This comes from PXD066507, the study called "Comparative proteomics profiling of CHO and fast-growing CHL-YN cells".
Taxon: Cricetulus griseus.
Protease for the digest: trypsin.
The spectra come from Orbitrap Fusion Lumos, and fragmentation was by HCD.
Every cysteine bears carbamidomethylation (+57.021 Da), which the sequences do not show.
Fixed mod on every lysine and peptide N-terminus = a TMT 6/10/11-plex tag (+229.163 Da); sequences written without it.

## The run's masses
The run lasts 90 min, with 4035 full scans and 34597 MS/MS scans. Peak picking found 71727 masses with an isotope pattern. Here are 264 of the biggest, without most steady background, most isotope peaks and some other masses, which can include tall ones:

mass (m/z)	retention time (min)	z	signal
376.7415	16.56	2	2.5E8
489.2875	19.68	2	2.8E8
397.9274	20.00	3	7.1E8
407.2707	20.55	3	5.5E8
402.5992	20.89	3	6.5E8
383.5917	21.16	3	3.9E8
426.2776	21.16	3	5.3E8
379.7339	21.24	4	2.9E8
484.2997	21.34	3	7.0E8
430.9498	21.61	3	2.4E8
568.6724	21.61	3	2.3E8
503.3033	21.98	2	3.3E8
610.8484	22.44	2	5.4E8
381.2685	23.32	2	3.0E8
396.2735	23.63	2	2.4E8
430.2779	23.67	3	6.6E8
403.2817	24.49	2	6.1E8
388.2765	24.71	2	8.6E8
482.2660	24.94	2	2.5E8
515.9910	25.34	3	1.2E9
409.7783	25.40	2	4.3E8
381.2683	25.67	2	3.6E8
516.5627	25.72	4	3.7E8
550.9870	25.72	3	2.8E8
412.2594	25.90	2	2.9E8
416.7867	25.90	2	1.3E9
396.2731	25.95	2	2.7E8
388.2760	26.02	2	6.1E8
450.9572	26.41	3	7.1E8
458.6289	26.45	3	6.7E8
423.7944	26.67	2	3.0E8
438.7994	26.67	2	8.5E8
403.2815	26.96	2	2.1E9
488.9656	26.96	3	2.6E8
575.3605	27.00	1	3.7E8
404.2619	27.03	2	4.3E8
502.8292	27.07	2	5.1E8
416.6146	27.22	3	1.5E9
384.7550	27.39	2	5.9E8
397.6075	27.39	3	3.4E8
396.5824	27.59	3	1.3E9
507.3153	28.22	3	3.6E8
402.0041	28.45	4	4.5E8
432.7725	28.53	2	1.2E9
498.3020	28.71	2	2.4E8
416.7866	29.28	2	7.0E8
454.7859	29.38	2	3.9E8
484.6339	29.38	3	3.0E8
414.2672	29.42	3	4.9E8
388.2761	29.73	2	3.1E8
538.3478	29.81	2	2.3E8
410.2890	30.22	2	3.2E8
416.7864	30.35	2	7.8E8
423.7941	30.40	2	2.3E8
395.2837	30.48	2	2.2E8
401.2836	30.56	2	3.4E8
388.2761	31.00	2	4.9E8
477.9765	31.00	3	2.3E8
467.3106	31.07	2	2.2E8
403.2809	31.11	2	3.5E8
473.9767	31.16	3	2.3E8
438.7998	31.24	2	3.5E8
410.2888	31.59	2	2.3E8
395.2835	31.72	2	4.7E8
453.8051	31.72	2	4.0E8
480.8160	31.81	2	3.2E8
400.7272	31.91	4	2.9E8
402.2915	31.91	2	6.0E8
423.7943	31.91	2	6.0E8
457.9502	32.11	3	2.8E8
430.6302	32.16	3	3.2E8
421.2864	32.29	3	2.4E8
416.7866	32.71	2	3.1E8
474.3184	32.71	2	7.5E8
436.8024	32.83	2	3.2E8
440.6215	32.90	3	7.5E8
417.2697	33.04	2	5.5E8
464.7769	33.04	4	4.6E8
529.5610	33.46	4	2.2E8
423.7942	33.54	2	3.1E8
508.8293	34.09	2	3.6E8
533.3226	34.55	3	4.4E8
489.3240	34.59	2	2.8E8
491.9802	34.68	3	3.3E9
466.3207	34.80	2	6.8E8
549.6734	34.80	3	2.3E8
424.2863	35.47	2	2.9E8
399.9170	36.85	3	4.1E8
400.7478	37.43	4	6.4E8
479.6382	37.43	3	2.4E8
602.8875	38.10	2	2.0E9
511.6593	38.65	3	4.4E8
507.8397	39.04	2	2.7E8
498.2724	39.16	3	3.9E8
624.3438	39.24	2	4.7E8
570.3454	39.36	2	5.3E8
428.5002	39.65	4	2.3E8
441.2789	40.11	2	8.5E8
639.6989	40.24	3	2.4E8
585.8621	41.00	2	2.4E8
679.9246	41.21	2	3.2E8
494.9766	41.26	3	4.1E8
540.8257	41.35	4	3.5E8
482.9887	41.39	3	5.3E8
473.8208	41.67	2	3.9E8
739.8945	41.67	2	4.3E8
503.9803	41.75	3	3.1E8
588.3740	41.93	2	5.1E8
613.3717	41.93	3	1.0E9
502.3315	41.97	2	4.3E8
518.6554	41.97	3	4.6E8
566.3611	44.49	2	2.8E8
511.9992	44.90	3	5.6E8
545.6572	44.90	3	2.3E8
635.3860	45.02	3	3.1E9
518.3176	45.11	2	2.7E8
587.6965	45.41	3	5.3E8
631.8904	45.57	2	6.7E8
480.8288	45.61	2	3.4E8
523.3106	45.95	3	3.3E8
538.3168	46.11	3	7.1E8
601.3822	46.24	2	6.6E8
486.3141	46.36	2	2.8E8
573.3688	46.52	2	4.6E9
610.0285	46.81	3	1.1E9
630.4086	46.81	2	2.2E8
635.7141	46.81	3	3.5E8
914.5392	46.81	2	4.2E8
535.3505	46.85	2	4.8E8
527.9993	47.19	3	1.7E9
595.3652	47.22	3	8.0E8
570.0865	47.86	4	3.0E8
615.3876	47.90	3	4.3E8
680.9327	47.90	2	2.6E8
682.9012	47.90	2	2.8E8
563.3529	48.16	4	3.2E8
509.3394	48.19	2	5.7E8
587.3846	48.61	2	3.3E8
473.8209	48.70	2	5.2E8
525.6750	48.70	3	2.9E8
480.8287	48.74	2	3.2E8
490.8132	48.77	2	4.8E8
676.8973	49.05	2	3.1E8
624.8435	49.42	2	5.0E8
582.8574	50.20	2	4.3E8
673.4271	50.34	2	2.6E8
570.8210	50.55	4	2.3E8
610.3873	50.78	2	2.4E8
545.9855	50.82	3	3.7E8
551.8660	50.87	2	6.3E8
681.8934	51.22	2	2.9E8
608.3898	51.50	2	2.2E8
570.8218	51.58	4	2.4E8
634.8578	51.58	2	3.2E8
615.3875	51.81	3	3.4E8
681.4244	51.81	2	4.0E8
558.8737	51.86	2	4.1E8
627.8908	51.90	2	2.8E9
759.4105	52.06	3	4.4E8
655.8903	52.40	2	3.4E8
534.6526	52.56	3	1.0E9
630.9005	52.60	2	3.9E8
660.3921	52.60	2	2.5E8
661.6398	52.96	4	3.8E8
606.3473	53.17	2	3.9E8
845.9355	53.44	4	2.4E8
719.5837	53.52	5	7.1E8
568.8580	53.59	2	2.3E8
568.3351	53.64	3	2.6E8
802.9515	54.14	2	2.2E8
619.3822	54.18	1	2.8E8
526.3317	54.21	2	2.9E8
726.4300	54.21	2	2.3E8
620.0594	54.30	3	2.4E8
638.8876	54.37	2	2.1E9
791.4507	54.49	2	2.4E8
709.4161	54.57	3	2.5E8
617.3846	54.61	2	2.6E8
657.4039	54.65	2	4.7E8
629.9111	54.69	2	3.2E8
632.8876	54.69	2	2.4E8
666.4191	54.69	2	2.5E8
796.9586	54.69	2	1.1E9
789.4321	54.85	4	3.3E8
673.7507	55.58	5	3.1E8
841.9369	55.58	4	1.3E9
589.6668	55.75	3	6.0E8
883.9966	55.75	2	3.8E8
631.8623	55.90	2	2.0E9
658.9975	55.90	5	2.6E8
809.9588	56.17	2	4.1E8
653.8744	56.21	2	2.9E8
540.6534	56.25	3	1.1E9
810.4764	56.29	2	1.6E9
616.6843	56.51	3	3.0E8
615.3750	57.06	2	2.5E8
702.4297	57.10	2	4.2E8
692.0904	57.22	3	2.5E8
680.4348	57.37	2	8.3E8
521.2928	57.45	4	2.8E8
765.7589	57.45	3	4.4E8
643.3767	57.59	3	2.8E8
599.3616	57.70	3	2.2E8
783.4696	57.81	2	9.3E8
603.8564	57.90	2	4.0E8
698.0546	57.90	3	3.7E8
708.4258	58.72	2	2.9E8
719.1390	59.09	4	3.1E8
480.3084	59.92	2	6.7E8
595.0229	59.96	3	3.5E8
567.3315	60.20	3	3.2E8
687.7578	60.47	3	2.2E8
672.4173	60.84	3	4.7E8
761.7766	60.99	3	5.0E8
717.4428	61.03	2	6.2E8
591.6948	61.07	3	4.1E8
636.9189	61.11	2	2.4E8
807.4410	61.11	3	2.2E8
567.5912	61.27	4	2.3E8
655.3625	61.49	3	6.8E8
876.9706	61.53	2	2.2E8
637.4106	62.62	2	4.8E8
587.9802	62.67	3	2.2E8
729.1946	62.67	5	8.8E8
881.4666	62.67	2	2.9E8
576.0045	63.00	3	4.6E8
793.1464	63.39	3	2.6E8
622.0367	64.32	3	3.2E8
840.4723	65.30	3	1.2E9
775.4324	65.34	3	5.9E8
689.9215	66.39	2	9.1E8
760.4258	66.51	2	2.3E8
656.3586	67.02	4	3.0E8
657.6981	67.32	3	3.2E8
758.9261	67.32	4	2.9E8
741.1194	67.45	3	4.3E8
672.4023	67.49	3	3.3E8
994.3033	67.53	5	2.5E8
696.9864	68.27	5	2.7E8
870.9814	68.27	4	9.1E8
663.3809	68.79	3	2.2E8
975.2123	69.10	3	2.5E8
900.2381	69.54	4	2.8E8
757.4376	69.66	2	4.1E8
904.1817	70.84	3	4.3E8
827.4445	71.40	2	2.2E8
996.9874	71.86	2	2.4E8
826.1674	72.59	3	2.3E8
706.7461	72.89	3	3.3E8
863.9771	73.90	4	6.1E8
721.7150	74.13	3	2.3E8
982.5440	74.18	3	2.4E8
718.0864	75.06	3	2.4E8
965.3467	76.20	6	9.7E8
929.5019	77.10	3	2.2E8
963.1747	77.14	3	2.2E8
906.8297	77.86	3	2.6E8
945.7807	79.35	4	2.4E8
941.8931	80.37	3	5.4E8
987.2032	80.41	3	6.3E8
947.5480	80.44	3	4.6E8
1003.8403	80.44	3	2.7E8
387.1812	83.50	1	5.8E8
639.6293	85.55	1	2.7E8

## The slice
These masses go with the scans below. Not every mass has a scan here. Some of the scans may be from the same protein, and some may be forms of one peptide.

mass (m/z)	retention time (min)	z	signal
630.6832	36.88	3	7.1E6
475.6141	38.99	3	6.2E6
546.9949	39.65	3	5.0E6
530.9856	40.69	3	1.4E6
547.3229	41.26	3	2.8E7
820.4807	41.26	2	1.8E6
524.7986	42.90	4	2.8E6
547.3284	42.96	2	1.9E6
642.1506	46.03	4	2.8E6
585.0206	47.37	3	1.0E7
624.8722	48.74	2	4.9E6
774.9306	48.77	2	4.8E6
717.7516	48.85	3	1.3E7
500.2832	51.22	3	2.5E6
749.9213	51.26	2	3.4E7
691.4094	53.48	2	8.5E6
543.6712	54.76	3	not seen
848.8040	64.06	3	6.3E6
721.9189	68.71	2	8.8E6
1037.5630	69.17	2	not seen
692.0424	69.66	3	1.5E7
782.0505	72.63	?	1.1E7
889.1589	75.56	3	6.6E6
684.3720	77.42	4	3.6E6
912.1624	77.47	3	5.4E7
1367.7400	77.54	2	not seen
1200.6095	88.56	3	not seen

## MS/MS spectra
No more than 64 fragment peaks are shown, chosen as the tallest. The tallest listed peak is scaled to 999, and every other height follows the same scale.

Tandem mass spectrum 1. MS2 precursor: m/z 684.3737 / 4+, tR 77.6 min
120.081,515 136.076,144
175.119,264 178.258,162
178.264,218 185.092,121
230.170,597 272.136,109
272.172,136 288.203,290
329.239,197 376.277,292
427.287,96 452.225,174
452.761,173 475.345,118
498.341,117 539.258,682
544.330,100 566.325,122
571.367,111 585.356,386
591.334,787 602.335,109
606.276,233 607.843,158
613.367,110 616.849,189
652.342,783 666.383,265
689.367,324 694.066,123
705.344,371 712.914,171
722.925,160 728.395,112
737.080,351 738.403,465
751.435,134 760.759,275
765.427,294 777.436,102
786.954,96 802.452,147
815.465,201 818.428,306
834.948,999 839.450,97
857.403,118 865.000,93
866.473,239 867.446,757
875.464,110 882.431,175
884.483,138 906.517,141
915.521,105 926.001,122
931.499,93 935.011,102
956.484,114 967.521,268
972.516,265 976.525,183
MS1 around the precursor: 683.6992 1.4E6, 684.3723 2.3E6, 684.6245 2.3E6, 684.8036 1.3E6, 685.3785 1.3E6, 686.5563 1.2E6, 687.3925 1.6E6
Labelled peaks: 120.081 immonium F | 136.076 immonium Y | 175.119 y1 | 230.170 cleaved tag | 272.136 y2-NH3 | 329.239 b1 | 452.225 y3 | 539.258 y4 | 591.334 b3 | 602.335 KED internal | 652.342 y5 | 689.367 SKED internal | 712.914 b8(2+) | 738.403 b4 | 765.427 y6 | 777.436 b9(2+) | 834.948 b10(2+) | 839.450 a5 | 866.473 y7 | 867.446 b5 | 884.483 b11(2+) | 926.001 b12-H2O(2+) | 935.011 b12(2+) | 967.521 y8 | 976.525 b13-H2O(2+)
Suggested sequence: VFDFELSKEDVTTLLSYNR
Estimated probability: 99%
Source protein: aldose reductase (Akr1b1, G3HH30)

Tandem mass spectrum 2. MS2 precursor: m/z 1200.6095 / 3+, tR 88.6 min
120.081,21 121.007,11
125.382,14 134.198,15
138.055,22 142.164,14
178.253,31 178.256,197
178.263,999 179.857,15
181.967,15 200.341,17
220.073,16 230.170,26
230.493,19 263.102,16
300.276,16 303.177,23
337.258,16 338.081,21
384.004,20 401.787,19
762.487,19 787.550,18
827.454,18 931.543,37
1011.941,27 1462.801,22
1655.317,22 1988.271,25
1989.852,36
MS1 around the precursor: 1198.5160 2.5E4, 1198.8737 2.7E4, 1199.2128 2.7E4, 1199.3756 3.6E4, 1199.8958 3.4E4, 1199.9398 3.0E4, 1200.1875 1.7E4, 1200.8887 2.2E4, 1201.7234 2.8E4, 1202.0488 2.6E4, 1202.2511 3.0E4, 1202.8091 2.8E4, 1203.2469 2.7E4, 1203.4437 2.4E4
Labelled peaks: nothing assigned
Suggested sequence: no confident match

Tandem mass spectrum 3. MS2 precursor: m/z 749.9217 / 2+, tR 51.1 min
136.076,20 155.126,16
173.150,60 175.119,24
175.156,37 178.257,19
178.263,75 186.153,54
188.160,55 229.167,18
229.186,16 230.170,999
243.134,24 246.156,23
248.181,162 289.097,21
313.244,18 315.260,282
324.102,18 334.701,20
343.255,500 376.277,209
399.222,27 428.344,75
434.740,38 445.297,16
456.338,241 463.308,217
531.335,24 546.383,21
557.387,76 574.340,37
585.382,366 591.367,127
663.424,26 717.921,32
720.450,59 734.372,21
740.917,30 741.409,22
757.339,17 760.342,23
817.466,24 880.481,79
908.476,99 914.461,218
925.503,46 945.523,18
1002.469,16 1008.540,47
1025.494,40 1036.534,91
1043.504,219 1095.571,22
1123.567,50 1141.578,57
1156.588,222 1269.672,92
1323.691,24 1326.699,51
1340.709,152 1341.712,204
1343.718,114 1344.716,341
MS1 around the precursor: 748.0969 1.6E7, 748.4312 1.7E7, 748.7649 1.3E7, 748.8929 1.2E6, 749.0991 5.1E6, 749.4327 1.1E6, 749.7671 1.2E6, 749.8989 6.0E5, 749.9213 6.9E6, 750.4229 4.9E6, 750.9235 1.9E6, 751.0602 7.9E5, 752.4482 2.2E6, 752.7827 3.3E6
Labelled peaks: 136.076 immonium Y | 230.170 cleaved tag | 243.134 IE internal | 289.097 CQ internal | 315.260 a1 | 324.102 YC internal | 343.255 b1 | 376.277 y1 | 428.344 a2 | 445.297 y2-H2O | 456.338 b2 | 463.308 y2 | 557.387 a3 | 574.340 y3-NH3 | 585.382 b3 | 591.367 y3 | 734.372 y4-NH3 | 740.917 precursor-H2O(2+) | 741.409 precursor-NH3(2+) | 880.481 a5 | 908.476 b5 | 914.461 y5 | 1008.540 a6 | 1025.494 y6-H2O | 1036.534 b6 | 1043.504 y6 | 1095.571 a7 | 1123.567 b7 | 1156.588 y7
Suggested sequence: LIEYCQSK
Estimated probability: 99%
Source protein: aldose reductase (Akr1b1, G3HH30)

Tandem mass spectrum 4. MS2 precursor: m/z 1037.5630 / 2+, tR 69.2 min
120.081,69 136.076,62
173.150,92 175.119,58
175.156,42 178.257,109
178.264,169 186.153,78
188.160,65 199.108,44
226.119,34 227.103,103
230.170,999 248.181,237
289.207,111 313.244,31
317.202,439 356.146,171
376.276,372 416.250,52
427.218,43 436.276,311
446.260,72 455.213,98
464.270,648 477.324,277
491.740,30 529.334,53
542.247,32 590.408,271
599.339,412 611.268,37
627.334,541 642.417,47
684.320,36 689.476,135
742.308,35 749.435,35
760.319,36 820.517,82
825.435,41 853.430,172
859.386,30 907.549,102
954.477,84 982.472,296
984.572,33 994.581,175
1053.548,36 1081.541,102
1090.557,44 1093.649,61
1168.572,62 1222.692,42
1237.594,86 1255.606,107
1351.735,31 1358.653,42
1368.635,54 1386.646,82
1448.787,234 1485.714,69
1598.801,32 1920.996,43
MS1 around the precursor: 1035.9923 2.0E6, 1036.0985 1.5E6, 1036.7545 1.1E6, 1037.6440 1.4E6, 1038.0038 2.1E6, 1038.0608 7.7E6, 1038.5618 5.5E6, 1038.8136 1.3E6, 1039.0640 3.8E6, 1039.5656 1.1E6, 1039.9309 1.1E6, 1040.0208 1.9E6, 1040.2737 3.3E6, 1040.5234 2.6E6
Labelled peaks: 230.170 cleaved tag | 376.276 y1 | 416.250 b1 | 529.334 b2 | 642.417 b3 | 749.435 y6 | 984.572 b6 | 1090.557 y9
Suggested sequence: WLLLNDPEDASSGAK
Estimated probability: 90%
Source protein: Myoferlin (Myof, A0A9J7JD84)
Probable co-eluting peptide: SFYPEEVSSMVLTK (2+), giving 464.270 b2 | 477.324 y2 | 590.408 y3 | 627.334 b3 | 689.476 y4 | 820.517 y5 | 853.430 b5 | 907.549 y6 | 982.472 b6 | 994.581 y7 | 1081.541 b7 | 1093.649 y8 | 1168.572 b8 | 1222.692 y9 | 1255.606 b9 | 1351.735 y10 | 1386.646 b10 | 1448.787 y11 | 1485.714 b11 | 1598.801 b12

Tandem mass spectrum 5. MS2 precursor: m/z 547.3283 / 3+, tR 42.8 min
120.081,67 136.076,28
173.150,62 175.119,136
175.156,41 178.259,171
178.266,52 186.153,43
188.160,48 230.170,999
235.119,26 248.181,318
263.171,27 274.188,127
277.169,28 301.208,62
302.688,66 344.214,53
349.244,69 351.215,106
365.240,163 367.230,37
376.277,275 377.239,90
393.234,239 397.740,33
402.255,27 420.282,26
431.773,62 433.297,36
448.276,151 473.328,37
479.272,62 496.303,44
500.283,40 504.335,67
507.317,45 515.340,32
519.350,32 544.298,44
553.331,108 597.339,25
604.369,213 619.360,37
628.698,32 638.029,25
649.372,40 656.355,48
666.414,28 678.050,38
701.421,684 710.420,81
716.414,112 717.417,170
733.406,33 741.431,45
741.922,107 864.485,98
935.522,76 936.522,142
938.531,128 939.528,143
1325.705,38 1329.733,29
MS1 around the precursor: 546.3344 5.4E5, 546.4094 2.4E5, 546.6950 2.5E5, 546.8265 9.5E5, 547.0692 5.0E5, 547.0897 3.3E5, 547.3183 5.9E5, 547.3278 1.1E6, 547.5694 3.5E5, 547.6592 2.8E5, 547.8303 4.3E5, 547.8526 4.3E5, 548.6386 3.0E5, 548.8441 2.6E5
Labelled peaks: 230.170 cleaved tag | 277.169 b3(2+) | 376.277 y1 | 397.740 b5(2+) | 504.335 y3 | 553.331 b3 | 619.360 y4 | 666.414 b4 | 733.406 y5
Suggested sequence: VSHLQLNN[+0.9840]GAK
Estimated probability: 30%
Runners-up: YSFRRLDPK - 15%
Source protein: aldose reductase (Akr1b1, G3HH30), if the peptide is right

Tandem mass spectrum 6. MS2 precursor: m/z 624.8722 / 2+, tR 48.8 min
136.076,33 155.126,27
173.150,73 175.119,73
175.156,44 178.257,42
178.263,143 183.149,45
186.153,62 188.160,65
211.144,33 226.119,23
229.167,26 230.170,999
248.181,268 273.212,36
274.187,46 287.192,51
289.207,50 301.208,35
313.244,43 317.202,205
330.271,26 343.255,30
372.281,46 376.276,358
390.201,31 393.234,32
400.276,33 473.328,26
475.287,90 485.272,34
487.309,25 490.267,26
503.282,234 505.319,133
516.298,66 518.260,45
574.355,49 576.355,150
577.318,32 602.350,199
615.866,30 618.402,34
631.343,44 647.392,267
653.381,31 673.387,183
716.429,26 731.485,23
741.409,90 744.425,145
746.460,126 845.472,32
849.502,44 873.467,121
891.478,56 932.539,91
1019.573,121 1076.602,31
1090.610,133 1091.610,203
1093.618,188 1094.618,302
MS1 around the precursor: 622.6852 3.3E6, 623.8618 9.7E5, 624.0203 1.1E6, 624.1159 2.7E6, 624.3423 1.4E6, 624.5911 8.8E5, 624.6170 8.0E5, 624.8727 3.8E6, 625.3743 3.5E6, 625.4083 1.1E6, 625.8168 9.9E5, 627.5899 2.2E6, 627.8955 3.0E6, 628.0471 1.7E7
Labelled peaks: 230.170 cleaved tag | 289.207 a1 | 317.202 b1 | 376.276 y1 | 475.287 a2 | 485.272 b2-H2O | 487.309 y2-H2O | 503.282 b2 | 505.319 y2 | 574.355 a3 | 576.355 y3 | 602.350 b3 | 615.866 precursor-H2O(2+) | 647.392 y4 | 673.387 b4 | 716.429 a5 | 744.425 b5 | 746.460 y5 | 845.472 a6 | 873.467 b6 | 932.539 y6
Suggested sequence: SWVAAEK
Estimated probability: 99%
Source protein: Myoferlin (Myof, A0A9J7JD84)

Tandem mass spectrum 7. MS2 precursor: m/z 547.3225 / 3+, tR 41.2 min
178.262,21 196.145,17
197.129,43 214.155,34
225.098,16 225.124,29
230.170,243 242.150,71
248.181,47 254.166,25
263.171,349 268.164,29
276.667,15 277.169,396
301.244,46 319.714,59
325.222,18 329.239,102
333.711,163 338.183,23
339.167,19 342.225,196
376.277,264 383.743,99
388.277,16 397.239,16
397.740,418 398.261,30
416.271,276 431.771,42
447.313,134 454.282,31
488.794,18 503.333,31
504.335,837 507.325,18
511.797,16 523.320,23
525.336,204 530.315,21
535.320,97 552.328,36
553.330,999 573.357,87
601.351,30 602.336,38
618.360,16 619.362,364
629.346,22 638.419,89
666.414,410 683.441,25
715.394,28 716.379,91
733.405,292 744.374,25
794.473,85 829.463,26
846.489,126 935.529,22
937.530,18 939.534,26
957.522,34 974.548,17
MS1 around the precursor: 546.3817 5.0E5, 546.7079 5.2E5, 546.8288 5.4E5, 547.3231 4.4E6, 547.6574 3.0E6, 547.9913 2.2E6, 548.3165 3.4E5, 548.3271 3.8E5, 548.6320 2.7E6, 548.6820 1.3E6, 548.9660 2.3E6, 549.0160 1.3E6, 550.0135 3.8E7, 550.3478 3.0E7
Labelled peaks: 214.155 LQ-CO internal | 225.098 SH internal | 230.170 cleaved tag | 242.150 LQ internal | 268.164 b3-H2O(2+) | 277.169 b3(2+) | 301.244 a1 | 329.239 b1 | 333.711 b4(2+) | 338.183 SHL internal | 376.277 y1 | 388.277 a2 | 397.740 b5(2+) | 398.261 b2-H2O | 416.271 b2 | 447.313 y2 | 454.282 b6(2+) | 504.335 y3 | 525.336 a3 | 535.320 b3-H2O | 553.330 b3 | 601.351 y4-H2O | 602.336 y4-NH3 | 619.362 y4 | 638.419 a4 | 666.414 b4 | 716.379 y5-NH3 | 733.405 y5 | 794.473 b5 | 829.463 y6-NH3 | 846.489 y6 | 957.522 y7-NH3 | 974.548 y7
Suggested sequence: VSHLQLNN[+0.9840]GAK
Estimated probability: 99%
Source protein: aldose reductase (Akr1b1, G3HH30)

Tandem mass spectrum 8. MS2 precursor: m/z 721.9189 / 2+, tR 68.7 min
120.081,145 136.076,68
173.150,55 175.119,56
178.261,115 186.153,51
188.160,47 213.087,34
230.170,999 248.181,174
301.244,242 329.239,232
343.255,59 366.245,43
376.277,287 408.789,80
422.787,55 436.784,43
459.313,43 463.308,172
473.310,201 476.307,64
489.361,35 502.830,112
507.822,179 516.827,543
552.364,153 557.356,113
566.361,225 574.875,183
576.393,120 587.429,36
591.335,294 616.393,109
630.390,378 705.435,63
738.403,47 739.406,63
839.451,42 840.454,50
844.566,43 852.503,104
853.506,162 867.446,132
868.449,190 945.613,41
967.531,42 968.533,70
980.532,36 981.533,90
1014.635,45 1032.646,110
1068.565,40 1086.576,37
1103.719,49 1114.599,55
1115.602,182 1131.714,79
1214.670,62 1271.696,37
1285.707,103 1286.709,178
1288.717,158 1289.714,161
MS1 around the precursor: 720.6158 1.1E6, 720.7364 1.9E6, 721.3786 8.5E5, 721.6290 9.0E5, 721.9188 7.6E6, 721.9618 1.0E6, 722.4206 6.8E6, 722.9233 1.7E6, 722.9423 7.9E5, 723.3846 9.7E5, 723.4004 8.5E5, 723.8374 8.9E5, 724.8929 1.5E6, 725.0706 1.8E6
Relative to scan 1, the neutral mass is about 1291.64 Da lighter. Shared peaks include that scan's b1, b3, b4 and b5.
Labelled peaks: 120.081 immonium F | 230.170 cleaved tag | 301.244 a1 | 329.239 b1 | 376.277 y1 | 463.308 y2 | 476.307 b2 | 576.393 y3 | 591.335 b3 | 705.435 y4 | 738.403 b4 | 839.451 a5 | 852.503 y5 | 867.446 b5 | 967.531 y6 | 980.532 b6 | 1114.599 y7
Suggested sequence: VFDFELSK
Estimated probability: 99%
Source protein: aldose reductase (Akr1b1, G3HH30)

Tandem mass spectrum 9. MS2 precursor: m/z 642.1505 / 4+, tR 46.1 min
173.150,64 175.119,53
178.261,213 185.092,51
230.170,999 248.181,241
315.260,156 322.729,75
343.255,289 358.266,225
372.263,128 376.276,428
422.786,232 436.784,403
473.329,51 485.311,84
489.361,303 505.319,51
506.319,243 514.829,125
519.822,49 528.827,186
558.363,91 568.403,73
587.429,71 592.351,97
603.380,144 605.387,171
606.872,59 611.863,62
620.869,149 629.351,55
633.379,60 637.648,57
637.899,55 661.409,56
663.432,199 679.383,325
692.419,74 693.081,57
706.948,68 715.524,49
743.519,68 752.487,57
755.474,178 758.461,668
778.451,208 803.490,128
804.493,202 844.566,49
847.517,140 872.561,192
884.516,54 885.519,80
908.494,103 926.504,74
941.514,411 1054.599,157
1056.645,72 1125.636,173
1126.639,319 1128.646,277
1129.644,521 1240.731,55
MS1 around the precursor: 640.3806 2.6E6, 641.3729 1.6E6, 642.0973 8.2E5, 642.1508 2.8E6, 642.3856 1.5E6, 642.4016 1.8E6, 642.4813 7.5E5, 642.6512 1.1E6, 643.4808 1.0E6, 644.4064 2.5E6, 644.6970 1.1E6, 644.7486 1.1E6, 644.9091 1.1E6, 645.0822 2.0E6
Labelled peaks: 230.170 cleaved tag | 322.729 b2(2+) | 358.266 y1-H2O | 372.263 b3(2+) | 376.276 y1 | 436.784 b4(2+) | 485.311 b5(2+) | 489.361 y2 | 519.822 b6-H2O(2+) | 528.827 b6(2+) | 558.363 y6(2+) | 568.403 PIK internal | 587.429 b1 | 603.380 b11(3+) | 611.863 b8-H2O(2+) | 620.869 b8(2+) | 637.648 precursor-H2O(4+) | 637.899 precursor-NH3(4+) | 661.409 y4 | 663.432 y8(2+) | 693.081 b14(3+) | 706.948 y9(2+) | 715.524 a3 | 743.519 b3 | 752.487 PSPIK internal | 755.474 y10(2+) | 758.461 y5 | 844.566 a4 | 847.517 y12(2+) | 872.561 b4 | 1056.645 b6 | 1240.731 b8
Suggested sequence: KGVEPSPSPIKPGDIK
Estimated probability: 99%
Source protein: Ubiquitin recognition factor in ER-associated degradation protein 1 (Ufd1, A0A8C2M8J3)
Probable co-eluting peptide: LYVSSEK (2+), giving 505.319 y2 | 506.319 b2 | 592.351 y3 | 605.387 b3 | 679.383 y4 | 692.419 b4 | 778.451 y5 | 908.494 b6 | 941.514 y6

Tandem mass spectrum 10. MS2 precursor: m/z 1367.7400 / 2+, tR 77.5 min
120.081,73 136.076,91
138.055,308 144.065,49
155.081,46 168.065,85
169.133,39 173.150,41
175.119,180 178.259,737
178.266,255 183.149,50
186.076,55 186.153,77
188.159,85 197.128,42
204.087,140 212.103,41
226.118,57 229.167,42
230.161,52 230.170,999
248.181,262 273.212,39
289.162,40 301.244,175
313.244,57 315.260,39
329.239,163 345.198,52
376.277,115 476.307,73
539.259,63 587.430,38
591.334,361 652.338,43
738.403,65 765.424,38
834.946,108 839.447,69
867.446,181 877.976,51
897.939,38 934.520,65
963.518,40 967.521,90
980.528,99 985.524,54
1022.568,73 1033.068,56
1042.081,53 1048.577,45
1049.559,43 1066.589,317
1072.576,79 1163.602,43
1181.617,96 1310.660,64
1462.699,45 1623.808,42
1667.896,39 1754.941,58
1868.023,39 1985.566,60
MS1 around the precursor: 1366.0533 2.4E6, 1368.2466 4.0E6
Same neutral mass as scan 1, at another charge and at about the same time. Recurring here: that scan's b4, b5, b10(2+), y1, y4, y5, y6 and y8.
Labelled peaks: 120.081 immonium F | 136.076 immonium Y | 175.119 y1 | 230.170 cleaved tag | 289.162 y2 | 301.244 a1 | 329.239 b1 | 476.307 b2 | 539.259 y4 | 591.334 b3 | 652.338 y5 | 738.403 b4 | 765.424 y6 | 834.946 b10(2+) | 839.447 a5 | 867.446 b5 | 877.976 y13(2+) | 934.520 y14(2+) | 967.521 y8 | 980.528 b6 | 985.524 b13(2+) | 1033.068 b14-H2O(2+) | 1042.081 b14(2+) | 1048.577 y9-H2O | 1049.559 b7-H2O | 1066.589 y9 | 1072.576 y16(2+) | 1163.602 y10-H2O | 1181.617 y10 | 1310.660 y11 | 1754.941 y13 | 1868.023 y14
Suggested sequence: VFDFELSKEDVTTLLSYNR
Estimated probability: 99%
Source protein: aldose reductase (Akr1b1, G3HH30)

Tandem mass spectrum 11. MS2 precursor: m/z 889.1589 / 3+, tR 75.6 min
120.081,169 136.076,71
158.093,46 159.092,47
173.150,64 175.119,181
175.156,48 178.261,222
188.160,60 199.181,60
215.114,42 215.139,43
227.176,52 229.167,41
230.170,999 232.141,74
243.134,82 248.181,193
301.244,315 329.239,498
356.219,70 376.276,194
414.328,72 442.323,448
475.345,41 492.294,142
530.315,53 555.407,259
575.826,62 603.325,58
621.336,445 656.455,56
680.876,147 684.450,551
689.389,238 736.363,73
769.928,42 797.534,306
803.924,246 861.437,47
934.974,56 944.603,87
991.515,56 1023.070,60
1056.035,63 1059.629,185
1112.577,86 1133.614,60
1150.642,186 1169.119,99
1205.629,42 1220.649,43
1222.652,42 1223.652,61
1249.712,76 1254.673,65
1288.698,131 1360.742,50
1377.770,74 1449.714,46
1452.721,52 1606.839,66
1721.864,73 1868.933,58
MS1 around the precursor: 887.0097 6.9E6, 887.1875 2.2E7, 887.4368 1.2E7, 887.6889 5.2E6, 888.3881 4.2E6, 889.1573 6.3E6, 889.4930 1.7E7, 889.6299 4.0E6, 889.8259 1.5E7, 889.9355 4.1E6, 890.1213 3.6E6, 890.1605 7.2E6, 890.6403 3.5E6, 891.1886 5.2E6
Labelled peaks: 120.081 immonium F | 158.093 y1-NH3 | 175.119 y1 | 199.181 II-CO internal | 215.114 y2-NH3 | 215.139 IE-CO internal | 227.176 II internal | 230.170 cleaved tag | 232.141 y2 | 243.134 IE internal | 301.244 a1 | 329.239 b1 | 356.219 IIE internal | 414.328 a2 | 442.323 b2 | 492.294 y4 | 530.315 GKD internal | 555.407 b3 | 575.826 y8(2+) | 603.325 y5-H2O | 621.336 y5 | 656.455 a4 | 680.876 y10-NH3(2+) | 684.450 b4 | 689.389 y10(2+) | 736.363 y6 | 797.534 b5 | 803.924 y12(2+) | 861.437 y13(2+) | 934.974 y14(2+) | 944.603 b6 | 991.515 y15(2+) | 1023.070 b14(2+) | 1056.035 y16(2+) | 1059.629 b7 | 1112.577 y17(2+) | 1133.614 y8-NH3 | 1150.642 y8 | 1169.119 y18(2+) | 1249.712 y9 | 1288.698 b9 | 1360.742 y10-NH3 | 1377.770 y10 | 1606.839 y12 | 1721.864 y13 | 1868.933 y14
Suggested sequence: VIIELFDNDQVGKDEFLGR
Estimated probability: 99%
Source protein: Myoferlin (Myof, A0A9J7JD84)

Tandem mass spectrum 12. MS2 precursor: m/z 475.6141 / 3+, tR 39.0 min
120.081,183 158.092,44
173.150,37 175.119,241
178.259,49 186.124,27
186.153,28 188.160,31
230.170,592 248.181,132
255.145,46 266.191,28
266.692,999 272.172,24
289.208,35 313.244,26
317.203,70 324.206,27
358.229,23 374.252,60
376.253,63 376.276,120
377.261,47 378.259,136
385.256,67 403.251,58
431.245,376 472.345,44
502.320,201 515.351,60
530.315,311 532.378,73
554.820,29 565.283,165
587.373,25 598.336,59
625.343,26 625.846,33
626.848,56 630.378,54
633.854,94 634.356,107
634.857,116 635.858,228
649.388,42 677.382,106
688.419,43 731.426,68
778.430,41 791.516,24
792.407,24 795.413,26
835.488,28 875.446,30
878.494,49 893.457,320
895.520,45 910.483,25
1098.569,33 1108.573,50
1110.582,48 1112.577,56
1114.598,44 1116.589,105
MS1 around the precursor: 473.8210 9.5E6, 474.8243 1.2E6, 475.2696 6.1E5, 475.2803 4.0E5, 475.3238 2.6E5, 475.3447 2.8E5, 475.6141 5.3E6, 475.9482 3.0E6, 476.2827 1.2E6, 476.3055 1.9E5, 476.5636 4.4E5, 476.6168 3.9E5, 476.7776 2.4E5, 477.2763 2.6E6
Labelled peaks: 120.081 immonium F | 158.092 y1-NH3 | 175.119 y1 | 230.170 cleaved tag | 266.692 y2(2+) | 289.208 a1 | 317.203 b1 | 324.206 y3(2+) | 403.251 a2 | 431.245 b2 | 502.320 a3 | 515.351 y2-NH3 | 530.315 b3 | 532.378 y2 | 554.820 y7(2+) | 630.378 y3-NH3 | 649.388 a4 | 677.382 b4 | 731.426 y4-NH3 | 778.430 b5 | 875.446 b6-H2O | 878.494 y5-NH3 | 893.457 b6 | 895.520 y5
Suggested sequence: SNVFTDKR
Estimated probability: 95%
Source protein: NOP14 nucleolar protein (Nop14, A0A8C2LPU1)

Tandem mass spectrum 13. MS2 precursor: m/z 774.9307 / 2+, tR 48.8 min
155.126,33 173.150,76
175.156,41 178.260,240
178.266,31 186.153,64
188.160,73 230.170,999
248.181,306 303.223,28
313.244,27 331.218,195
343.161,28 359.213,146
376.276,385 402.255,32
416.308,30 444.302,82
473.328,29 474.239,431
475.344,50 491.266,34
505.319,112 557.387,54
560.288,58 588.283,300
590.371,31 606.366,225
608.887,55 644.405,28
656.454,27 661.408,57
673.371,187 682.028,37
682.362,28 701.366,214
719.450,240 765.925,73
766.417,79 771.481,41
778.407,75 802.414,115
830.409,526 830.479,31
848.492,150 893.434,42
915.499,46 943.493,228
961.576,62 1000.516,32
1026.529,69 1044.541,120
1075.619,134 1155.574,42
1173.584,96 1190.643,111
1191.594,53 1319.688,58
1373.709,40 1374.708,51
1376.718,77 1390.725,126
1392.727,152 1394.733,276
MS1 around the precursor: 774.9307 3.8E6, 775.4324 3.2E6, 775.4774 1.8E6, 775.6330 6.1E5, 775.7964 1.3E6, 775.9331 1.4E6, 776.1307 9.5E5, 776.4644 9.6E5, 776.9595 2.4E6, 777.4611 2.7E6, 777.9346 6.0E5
Labelled peaks: 230.170 cleaved tag | 331.218 a1 | 343.161 DNL internal | 359.213 b1 | 376.276 y1 | 474.239 b2 | 505.319 y2 | 560.288 a3 | 588.283 b3 | 606.366 y3 | 673.371 a4 | 701.366 b4 | 719.450 y4 | 765.925 precursor-H2O(2+) | 766.417 precursor-NH3(2+) | 802.414 a5 | 830.409 b5 | 830.479 y5-H2O | 848.492 y5 | 915.499 a6 | 943.493 b6 | 961.576 y6 | 1026.529 b7-H2O | 1044.541 b7 | 1075.619 y7 | 1155.574 b8-H2O | 1173.584 b8 | 1190.643 y8
Suggested sequence: EDNLELTEK
Estimated probability: 99%
Source protein: NOP14 nucleolar protein (Nop14, A0A8C2LPU1)

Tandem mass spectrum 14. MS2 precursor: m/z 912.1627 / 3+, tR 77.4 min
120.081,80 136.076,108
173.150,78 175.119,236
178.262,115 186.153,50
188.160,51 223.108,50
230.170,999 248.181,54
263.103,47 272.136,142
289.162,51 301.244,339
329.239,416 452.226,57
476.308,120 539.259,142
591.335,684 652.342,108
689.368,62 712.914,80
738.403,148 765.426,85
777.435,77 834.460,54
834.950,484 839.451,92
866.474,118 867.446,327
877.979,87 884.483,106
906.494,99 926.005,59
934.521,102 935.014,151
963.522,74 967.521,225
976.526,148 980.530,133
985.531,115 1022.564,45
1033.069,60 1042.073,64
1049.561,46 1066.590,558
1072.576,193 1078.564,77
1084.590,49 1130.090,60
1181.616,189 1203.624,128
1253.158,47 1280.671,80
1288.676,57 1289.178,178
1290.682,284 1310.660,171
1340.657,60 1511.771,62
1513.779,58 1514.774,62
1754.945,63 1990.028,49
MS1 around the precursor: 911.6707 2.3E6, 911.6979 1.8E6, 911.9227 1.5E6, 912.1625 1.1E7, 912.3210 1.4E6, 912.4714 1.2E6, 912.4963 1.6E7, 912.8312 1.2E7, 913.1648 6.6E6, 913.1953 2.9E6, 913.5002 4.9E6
The same neutral mass as scan 1, at another charge and at about the same time. Shared peaks include that scan's b12(2+), y1, y3, y4, y5, y6, y7 and y8.
Labelled peaks: 120.081 immonium F | 136.076 immonium Y | 175.119 y1 | 230.170 cleaved tag | 263.103 FD internal | 272.136 y2-NH3 | 289.162 y2 | 301.244 a1 | 329.239 b1 | 452.226 y3 | 476.308 b2 | 539.259 y4 | 591.335 b3 | 652.342 y5 | 689.368 SKED internal | 712.914 b8(2+) | 738.403 b4 | 765.426 y6 | 777.435 b9(2+) | 834.460 y12(2+) | 834.950 b10(2+) | 839.451 a5 | 866.474 y7 | 867.446 b5 | 877.979 y13(2+) | 884.483 b11(2+) | 906.494 precursor-NH3(3+) | 926.005 b12-H2O(2+) | 934.521 y14(2+) | 935.014 b12(2+) | 967.521 y8 | 976.526 b13-H2O(2+) | 980.530 b6 | 985.531 b13(2+) | 1033.069 b14-H2O(2+) | 1042.073 b14(2+) | 1049.561 b7-H2O | 1066.590 y9 | 1072.576 y16(2+) | 1130.090 y17(2+) | 1181.616 y10 | 1203.624 y18(2+) | 1310.660 y11 | 1754.945 y13
Suggested sequence: VFDFELSKEDVTTLLSYNR
Estimated probability: 99%
Source protein: aldose reductase (Akr1b1, G3HH30)

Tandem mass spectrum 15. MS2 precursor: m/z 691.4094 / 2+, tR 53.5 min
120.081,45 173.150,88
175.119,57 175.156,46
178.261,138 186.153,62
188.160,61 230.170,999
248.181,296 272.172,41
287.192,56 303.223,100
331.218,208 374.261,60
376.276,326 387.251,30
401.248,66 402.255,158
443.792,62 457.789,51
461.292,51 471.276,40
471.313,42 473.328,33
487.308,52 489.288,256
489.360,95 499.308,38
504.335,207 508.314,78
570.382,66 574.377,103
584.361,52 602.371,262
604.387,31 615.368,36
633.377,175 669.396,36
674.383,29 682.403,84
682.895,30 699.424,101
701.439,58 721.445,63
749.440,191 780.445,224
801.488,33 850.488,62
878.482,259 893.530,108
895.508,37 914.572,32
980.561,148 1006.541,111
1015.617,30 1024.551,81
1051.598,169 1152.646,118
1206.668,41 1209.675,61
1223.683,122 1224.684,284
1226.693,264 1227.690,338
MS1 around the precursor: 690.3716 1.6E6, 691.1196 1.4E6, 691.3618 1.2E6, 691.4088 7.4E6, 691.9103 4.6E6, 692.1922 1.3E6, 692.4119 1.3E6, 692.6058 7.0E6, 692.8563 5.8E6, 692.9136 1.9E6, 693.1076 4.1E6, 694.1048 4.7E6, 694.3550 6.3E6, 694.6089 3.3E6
Labelled peaks: 120.081 immonium F | 230.170 cleaved tag | 303.223 a1 | 331.218 b1 | 374.261 a2 | 376.276 y1 | 402.255 b2 | 461.292 a3 | 471.276 b3-H2O | 487.308 y2-NH3 | 489.288 b3 | 504.335 y2 | 574.377 a4 | 584.361 b4-H2O | 602.371 b4 | 615.368 y3-H2O | 633.377 y3 | 682.403 precursor-H2O(2+) | 682.895 precursor-NH3(2+) | 721.445 a5 | 749.440 b5 | 780.445 y4 | 850.488 a6 | 878.482 b6 | 893.530 y5 | 980.561 y6 | 1006.541 b7 | 1051.598 y7
Suggested sequence: TASLFEQK
Estimated probability: 99%
Source protein: Myoferlin (Myof, A0A9J7JD84)

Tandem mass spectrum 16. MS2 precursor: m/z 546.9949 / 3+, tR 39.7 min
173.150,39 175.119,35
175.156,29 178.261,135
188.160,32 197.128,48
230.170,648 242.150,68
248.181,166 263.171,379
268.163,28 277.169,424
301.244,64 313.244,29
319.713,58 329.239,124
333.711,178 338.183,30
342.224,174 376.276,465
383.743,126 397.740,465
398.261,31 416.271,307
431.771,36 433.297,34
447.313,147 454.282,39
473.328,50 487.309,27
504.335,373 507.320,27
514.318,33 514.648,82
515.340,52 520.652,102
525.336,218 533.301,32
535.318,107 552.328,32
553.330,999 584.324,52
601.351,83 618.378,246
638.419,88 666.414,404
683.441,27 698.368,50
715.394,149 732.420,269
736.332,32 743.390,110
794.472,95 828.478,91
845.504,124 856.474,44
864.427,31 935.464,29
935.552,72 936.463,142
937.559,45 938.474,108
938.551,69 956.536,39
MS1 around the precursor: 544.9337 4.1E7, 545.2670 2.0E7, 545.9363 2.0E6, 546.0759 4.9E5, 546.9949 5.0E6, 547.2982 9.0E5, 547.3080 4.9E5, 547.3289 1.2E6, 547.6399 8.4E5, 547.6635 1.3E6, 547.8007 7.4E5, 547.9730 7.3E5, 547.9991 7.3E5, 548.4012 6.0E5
Relative to scan 7, the neutral mass is about 0.98 Da lighter. Recurring here: that scan's b4, b4(2+), b5, b5(2+), b6(2+), y1, y2 and y3. Shifted by that mass: that scan's y4 to 618.378, y5 to 732.420, y6 to 845.504.
Labelled peaks: 230.170 cleaved tag | 242.150 LQ internal | 268.163 b3-H2O(2+) | 277.169 b3(2+) | 301.244 a1 | 329.239 b1 | 333.711 b4(2+) | 338.183 SHL internal | 376.276 y1 | 397.740 b5(2+) | 398.261 b2-H2O | 416.271 b2 | 447.313 y2 | 454.282 b6(2+) | 487.309 y3-NH3 | 504.335 y3 | 525.336 a3 | 535.318 b3-H2O | 553.330 b3 | 601.351 y4-NH3 | 618.378 y4 | 638.419 a4 | 666.414 b4 | 715.394 y5-NH3 | 732.420 y5 | 794.472 b5 | 828.478 y6-NH3 | 845.504 y6 | 956.536 y7-NH3
Suggested sequence: VSHLQLNNGAK
Estimated probability: 99%
Source protein: aldose reductase (Akr1b1, G3HH30)

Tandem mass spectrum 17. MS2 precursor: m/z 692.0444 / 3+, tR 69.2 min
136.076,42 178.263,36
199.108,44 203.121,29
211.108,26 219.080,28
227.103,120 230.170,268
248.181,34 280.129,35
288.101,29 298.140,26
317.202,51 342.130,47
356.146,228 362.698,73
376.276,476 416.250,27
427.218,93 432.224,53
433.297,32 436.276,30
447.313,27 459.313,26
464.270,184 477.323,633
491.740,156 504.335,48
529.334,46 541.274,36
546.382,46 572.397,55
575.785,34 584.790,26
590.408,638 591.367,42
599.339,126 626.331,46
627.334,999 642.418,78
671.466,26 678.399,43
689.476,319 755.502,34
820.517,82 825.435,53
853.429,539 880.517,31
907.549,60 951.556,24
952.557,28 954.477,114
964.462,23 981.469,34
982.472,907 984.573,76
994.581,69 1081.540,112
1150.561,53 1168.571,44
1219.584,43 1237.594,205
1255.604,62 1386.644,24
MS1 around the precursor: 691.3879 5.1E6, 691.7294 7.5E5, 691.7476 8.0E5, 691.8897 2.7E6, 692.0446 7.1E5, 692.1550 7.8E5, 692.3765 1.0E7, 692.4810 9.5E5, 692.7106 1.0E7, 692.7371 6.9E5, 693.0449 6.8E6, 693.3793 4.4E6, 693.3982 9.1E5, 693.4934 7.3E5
The same neutral mass as scan 4, in a different charge state and at about the same time. The peaks in common include that scan's b1, b2, b3, b6 and y1.
Labelled peaks: 230.170 cleaved tag | 376.276 y1 | 416.250 b1 | 447.313 y2 | 504.335 y3 | 529.334 b2 | 591.367 y4 | 642.418 b3 | 678.399 y5 | 755.502 b4 | 984.573 b6
Suggested sequence: WLLLNDPEDASSGAK
Estimated probability: 90%
Source protein: Myoferlin (Myof, A0A9J7JD84)
Probable co-eluting peptide: SFYPEEVSSMVLTK (3+), giving 464.270 b2 | 477.323 y2 | 590.408 y3 | 627.334 b3 | 689.476 y4 | 820.517 y5 | 853.429 b5 | 907.549 y6 | 982.472 b6 | 994.581 y7 | 1081.540 b7 | 1168.571 b8 | 1255.604 b9 | 1386.644 b10

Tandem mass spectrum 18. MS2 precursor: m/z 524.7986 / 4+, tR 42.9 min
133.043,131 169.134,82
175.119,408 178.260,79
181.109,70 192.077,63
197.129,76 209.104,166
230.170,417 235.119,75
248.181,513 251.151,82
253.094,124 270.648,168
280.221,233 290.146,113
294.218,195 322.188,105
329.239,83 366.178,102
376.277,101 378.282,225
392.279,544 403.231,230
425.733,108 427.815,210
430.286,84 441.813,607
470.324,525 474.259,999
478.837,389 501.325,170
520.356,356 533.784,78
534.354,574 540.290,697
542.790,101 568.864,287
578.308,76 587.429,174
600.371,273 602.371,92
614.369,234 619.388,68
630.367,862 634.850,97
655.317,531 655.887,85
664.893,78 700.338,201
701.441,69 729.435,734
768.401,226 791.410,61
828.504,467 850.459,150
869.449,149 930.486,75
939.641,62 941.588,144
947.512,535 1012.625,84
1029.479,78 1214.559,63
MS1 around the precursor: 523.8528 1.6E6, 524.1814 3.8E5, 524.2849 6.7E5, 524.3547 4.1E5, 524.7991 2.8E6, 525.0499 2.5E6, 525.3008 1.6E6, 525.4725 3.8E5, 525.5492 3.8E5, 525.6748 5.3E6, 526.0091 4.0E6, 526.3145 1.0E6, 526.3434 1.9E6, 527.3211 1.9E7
Labelled peaks: 133.043 immonium C(cam) | 175.119 y1 | 230.170 cleaved tag | 270.648 y4(2+) | 290.146 y2 | 294.218 b1(2+) | 366.178 IDH internal | 392.279 b3(2+) | 403.231 y3 | 441.813 b4(2+) | 470.324 b5(2+) | 534.354 b6(2+) | 540.290 y4 | 587.429 b1 | 614.369 b7(2+) | 655.317 y5 | 655.887 b8-H2O(2+) | 664.893 b8(2+) | 768.401 y6 | 869.449 y7 | 939.641 b5 | 1029.479 y8 | 1214.559 y10
Suggested sequence: KPVVGQCTIDHLDR
Estimated probability: 99%
Source protein: Myoferlin (Myof, A0A9J7JD84)

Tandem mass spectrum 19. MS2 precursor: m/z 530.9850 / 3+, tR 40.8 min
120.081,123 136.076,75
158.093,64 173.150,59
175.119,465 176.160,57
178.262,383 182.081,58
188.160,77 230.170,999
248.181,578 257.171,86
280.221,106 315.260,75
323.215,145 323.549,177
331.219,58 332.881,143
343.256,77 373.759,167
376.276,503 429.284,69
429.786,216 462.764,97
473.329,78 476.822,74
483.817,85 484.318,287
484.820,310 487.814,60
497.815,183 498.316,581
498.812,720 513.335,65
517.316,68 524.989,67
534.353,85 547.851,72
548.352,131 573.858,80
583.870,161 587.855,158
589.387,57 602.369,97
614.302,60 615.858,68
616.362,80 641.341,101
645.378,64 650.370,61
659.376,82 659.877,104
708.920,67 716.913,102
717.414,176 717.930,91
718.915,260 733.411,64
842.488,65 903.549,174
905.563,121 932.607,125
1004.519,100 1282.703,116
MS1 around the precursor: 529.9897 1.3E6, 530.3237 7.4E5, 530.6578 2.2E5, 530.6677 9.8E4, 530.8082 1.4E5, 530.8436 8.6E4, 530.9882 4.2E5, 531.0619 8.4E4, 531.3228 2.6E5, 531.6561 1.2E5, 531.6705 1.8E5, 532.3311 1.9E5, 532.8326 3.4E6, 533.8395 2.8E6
Labelled peaks: 158.093 y1-NH3 | 175.119 y1 | 230.170 cleaved tag | 524.989 precursor-H2O(3+) | 587.855 b6(2+) | 708.920 b8(2+) | 1004.519 y8
Suggested sequence: KVCTNIIER
Estimated probability: 90%
Source protein: Myoferlin (Myof, A0A9J7JD84)

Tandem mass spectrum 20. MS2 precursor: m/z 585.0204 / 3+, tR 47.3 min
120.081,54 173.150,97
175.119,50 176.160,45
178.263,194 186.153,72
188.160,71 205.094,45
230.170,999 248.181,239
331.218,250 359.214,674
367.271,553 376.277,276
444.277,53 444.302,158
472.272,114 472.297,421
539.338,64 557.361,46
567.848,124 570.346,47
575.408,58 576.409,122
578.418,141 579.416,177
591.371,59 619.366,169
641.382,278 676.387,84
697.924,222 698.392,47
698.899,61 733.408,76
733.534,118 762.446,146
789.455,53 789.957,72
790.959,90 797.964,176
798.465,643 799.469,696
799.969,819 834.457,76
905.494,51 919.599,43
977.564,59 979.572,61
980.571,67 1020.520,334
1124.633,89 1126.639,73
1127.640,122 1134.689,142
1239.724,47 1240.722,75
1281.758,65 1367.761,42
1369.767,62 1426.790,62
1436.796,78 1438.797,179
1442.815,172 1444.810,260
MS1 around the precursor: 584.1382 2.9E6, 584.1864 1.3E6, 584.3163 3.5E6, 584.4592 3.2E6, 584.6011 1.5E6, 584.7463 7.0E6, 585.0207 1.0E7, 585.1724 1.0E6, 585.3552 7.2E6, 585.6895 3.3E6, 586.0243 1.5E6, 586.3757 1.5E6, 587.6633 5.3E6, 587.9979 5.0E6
Labelled peaks: 120.081 immonium F | 230.170 cleaved tag | 331.218 a1 | 359.214 b1 | 367.271 y2(2+) | 376.277 y1 | 444.302 a2 | 472.297 b2 | 539.338 y6(2+) | 567.848 y7(2+) | 591.371 a3 | 619.366 b3 | 641.382 y8(2+) | 676.387 b4 | 697.924 y9(2+) | 733.408 b5 | 733.534 y2 | 834.457 b6 | 905.494 b7 | 919.599 y4 | 1020.520 b8 | 1134.689 y7 | 1281.758 y8
Suggested sequence: EIFGGTADKK
Estimated probability: 99%
Source protein: Myoferlin (Myof, A0A9J7JD84)

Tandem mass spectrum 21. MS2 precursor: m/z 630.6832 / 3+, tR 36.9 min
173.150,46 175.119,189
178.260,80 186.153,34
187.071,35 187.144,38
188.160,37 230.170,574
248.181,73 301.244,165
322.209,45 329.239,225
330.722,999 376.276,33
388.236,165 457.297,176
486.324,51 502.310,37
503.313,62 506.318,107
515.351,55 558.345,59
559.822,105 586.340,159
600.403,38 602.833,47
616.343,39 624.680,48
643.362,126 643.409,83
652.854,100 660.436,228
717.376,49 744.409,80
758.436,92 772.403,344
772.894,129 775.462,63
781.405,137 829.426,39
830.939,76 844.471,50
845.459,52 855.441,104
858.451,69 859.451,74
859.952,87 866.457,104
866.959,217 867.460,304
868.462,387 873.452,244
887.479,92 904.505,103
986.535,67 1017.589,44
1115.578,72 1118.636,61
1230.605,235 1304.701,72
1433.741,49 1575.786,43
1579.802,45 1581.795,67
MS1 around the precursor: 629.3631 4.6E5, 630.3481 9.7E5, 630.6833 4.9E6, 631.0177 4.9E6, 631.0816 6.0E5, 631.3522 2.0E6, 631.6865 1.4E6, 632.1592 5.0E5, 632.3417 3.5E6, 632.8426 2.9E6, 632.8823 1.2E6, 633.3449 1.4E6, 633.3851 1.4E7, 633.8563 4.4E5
Labelled peaks: 175.119 y1 | 187.071 EG internal | 230.170 cleaved tag | 301.244 a1 | 322.209 y4-NH3(2+) | 329.239 b1 | 330.722 y4(2+) | 388.236 y5(2+) | 457.297 b2 | 486.324 GAK internal | 515.351 y2-NH3 | 558.345 a3 | 559.822 y8(2+) | 586.340 b3 | 624.680 precursor-H2O(3+) | 643.362 b4 | 643.409 y4-NH3 | 652.854 y10(2+) | 660.436 y4 | 717.376 y11(2+) | 744.409 a5 | 758.436 y5-NH3 | 772.403 b5 | 772.894 y12-NH3(2+) | 775.462 y5 | 781.405 y12(2+) | 845.459 a6 | 855.441 b6-H2O | 873.452 b6 | 887.479 y6-NH3 | 904.505 y6 | 986.535 b7 | 1017.589 y7 | 1115.578 b8 | 1118.636 y8 | 1230.605 b9 | 1304.701 y10 | 1433.741 y11
Suggested sequence: VQEGETIEDGAKR
Estimated probability: 99%
Source protein: Oxidized purine nucleoside triphosphate hydrolase (Nudt1, A0A9J7FVR0)

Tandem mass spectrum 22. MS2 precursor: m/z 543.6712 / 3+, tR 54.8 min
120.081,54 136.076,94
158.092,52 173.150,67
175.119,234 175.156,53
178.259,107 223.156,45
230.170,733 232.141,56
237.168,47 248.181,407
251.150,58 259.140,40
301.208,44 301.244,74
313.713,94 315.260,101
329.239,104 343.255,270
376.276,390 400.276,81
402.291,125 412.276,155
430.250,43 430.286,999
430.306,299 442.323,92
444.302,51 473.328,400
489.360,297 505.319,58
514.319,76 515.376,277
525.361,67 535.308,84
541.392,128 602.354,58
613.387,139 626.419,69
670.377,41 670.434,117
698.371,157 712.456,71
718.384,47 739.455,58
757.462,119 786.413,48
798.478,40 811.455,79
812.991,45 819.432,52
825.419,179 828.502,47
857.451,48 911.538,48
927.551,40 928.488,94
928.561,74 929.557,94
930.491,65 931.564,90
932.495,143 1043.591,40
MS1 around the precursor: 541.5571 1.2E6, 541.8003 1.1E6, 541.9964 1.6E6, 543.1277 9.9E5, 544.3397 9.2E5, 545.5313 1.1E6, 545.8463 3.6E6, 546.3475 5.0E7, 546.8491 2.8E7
Labelled peaks: 230.170 cleaved tag | 237.168 y2(2+) | 301.244 a1 | 329.239 b1 | 376.276 y1 | 442.323 b2 | 473.328 y2 | 541.392 b3 | 670.434 b4 | 739.455 b5-H2O | 757.462 b5 | 828.502 b6 | 911.538 b7-H2O | 929.557 b7 | 1043.591 b8
Suggested sequence: VIVESATNIPK
Estimated probability: 99%
Source protein: Myoferlin (Myof, A0A9J7JD84)

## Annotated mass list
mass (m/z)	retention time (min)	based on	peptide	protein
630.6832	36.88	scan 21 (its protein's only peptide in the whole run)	VQEGETIEDGAKR	Nudt1 (rests on one peptide)
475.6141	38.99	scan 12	SNVFTDKR	Nop14
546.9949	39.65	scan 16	VSHLQLNNGAK	Akr1b1
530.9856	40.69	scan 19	KVCTNIIER	Myof
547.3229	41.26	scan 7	VSHLQLNN[+0.9840]GAK	Akr1b1
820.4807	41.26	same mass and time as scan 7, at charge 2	VSHLQLNN[+0.9840]GAK	Akr1b1
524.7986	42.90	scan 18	KPVVGQCTIDHLDR	Myof
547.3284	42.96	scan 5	VSHLQLNN[+0.9840]GAK (only a guess)	Akr1b1, if the peptide is right
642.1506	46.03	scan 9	KGVEPSPSPIKPGDIK	Ufd1
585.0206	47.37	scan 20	EIFGGTADKK	Myof
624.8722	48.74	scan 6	SWVAAEK	Myof
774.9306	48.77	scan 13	EDNLELTEK	Nop14
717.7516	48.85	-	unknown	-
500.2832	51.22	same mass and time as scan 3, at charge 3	LIEYCQSK	Akr1b1
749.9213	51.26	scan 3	LIEYCQSK	Akr1b1
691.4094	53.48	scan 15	TASLFEQK	Myof
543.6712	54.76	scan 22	VIVESATNIPK	Myof
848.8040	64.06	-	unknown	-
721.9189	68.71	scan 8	VFDFELSK	Akr1b1
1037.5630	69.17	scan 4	WLLLNDPEDASSGAK	Myof
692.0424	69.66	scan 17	WLLLNDPEDASSGAK	Myof
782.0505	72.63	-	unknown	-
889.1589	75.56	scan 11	VIIELFDNDQVGKDEFLGR	Myof
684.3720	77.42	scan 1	VFDFELSKEDVTTLLSYNR	Akr1b1
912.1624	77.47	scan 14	VFDFELSKEDVTTLLSYNR	Akr1b1
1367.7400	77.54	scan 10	VFDFELSKEDVTTLLSYNR	Akr1b1
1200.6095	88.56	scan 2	unknown	-

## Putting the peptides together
- Scans 1, 3, 7, 8, 10, 14 and 16: 4 peptides of aldose reductase (Akr1b1, G3HH30). These scans cover residues 2-12, 196-203 and 276-294 of its 316 residues. Scan 5 may belong here too.
- Scans 4, 6, 11, 15, 17, 18, 19, 20 and 22: 8 peptides of Myoferlin (Myof, A0A9J7JD84). These scans cover residues 4-14, 299-313, 383-392, 407-415, 1007-1013, 1211-1229, 1386-1399 and 1956-1963 of its 2080 residues.
- Scans 12 and 13: 2 peptides of NOP14 nucleolar protein (Nop14, A0A8C2LPU1). These scans cover residues 80-87 and 210-218 of its 891 residues.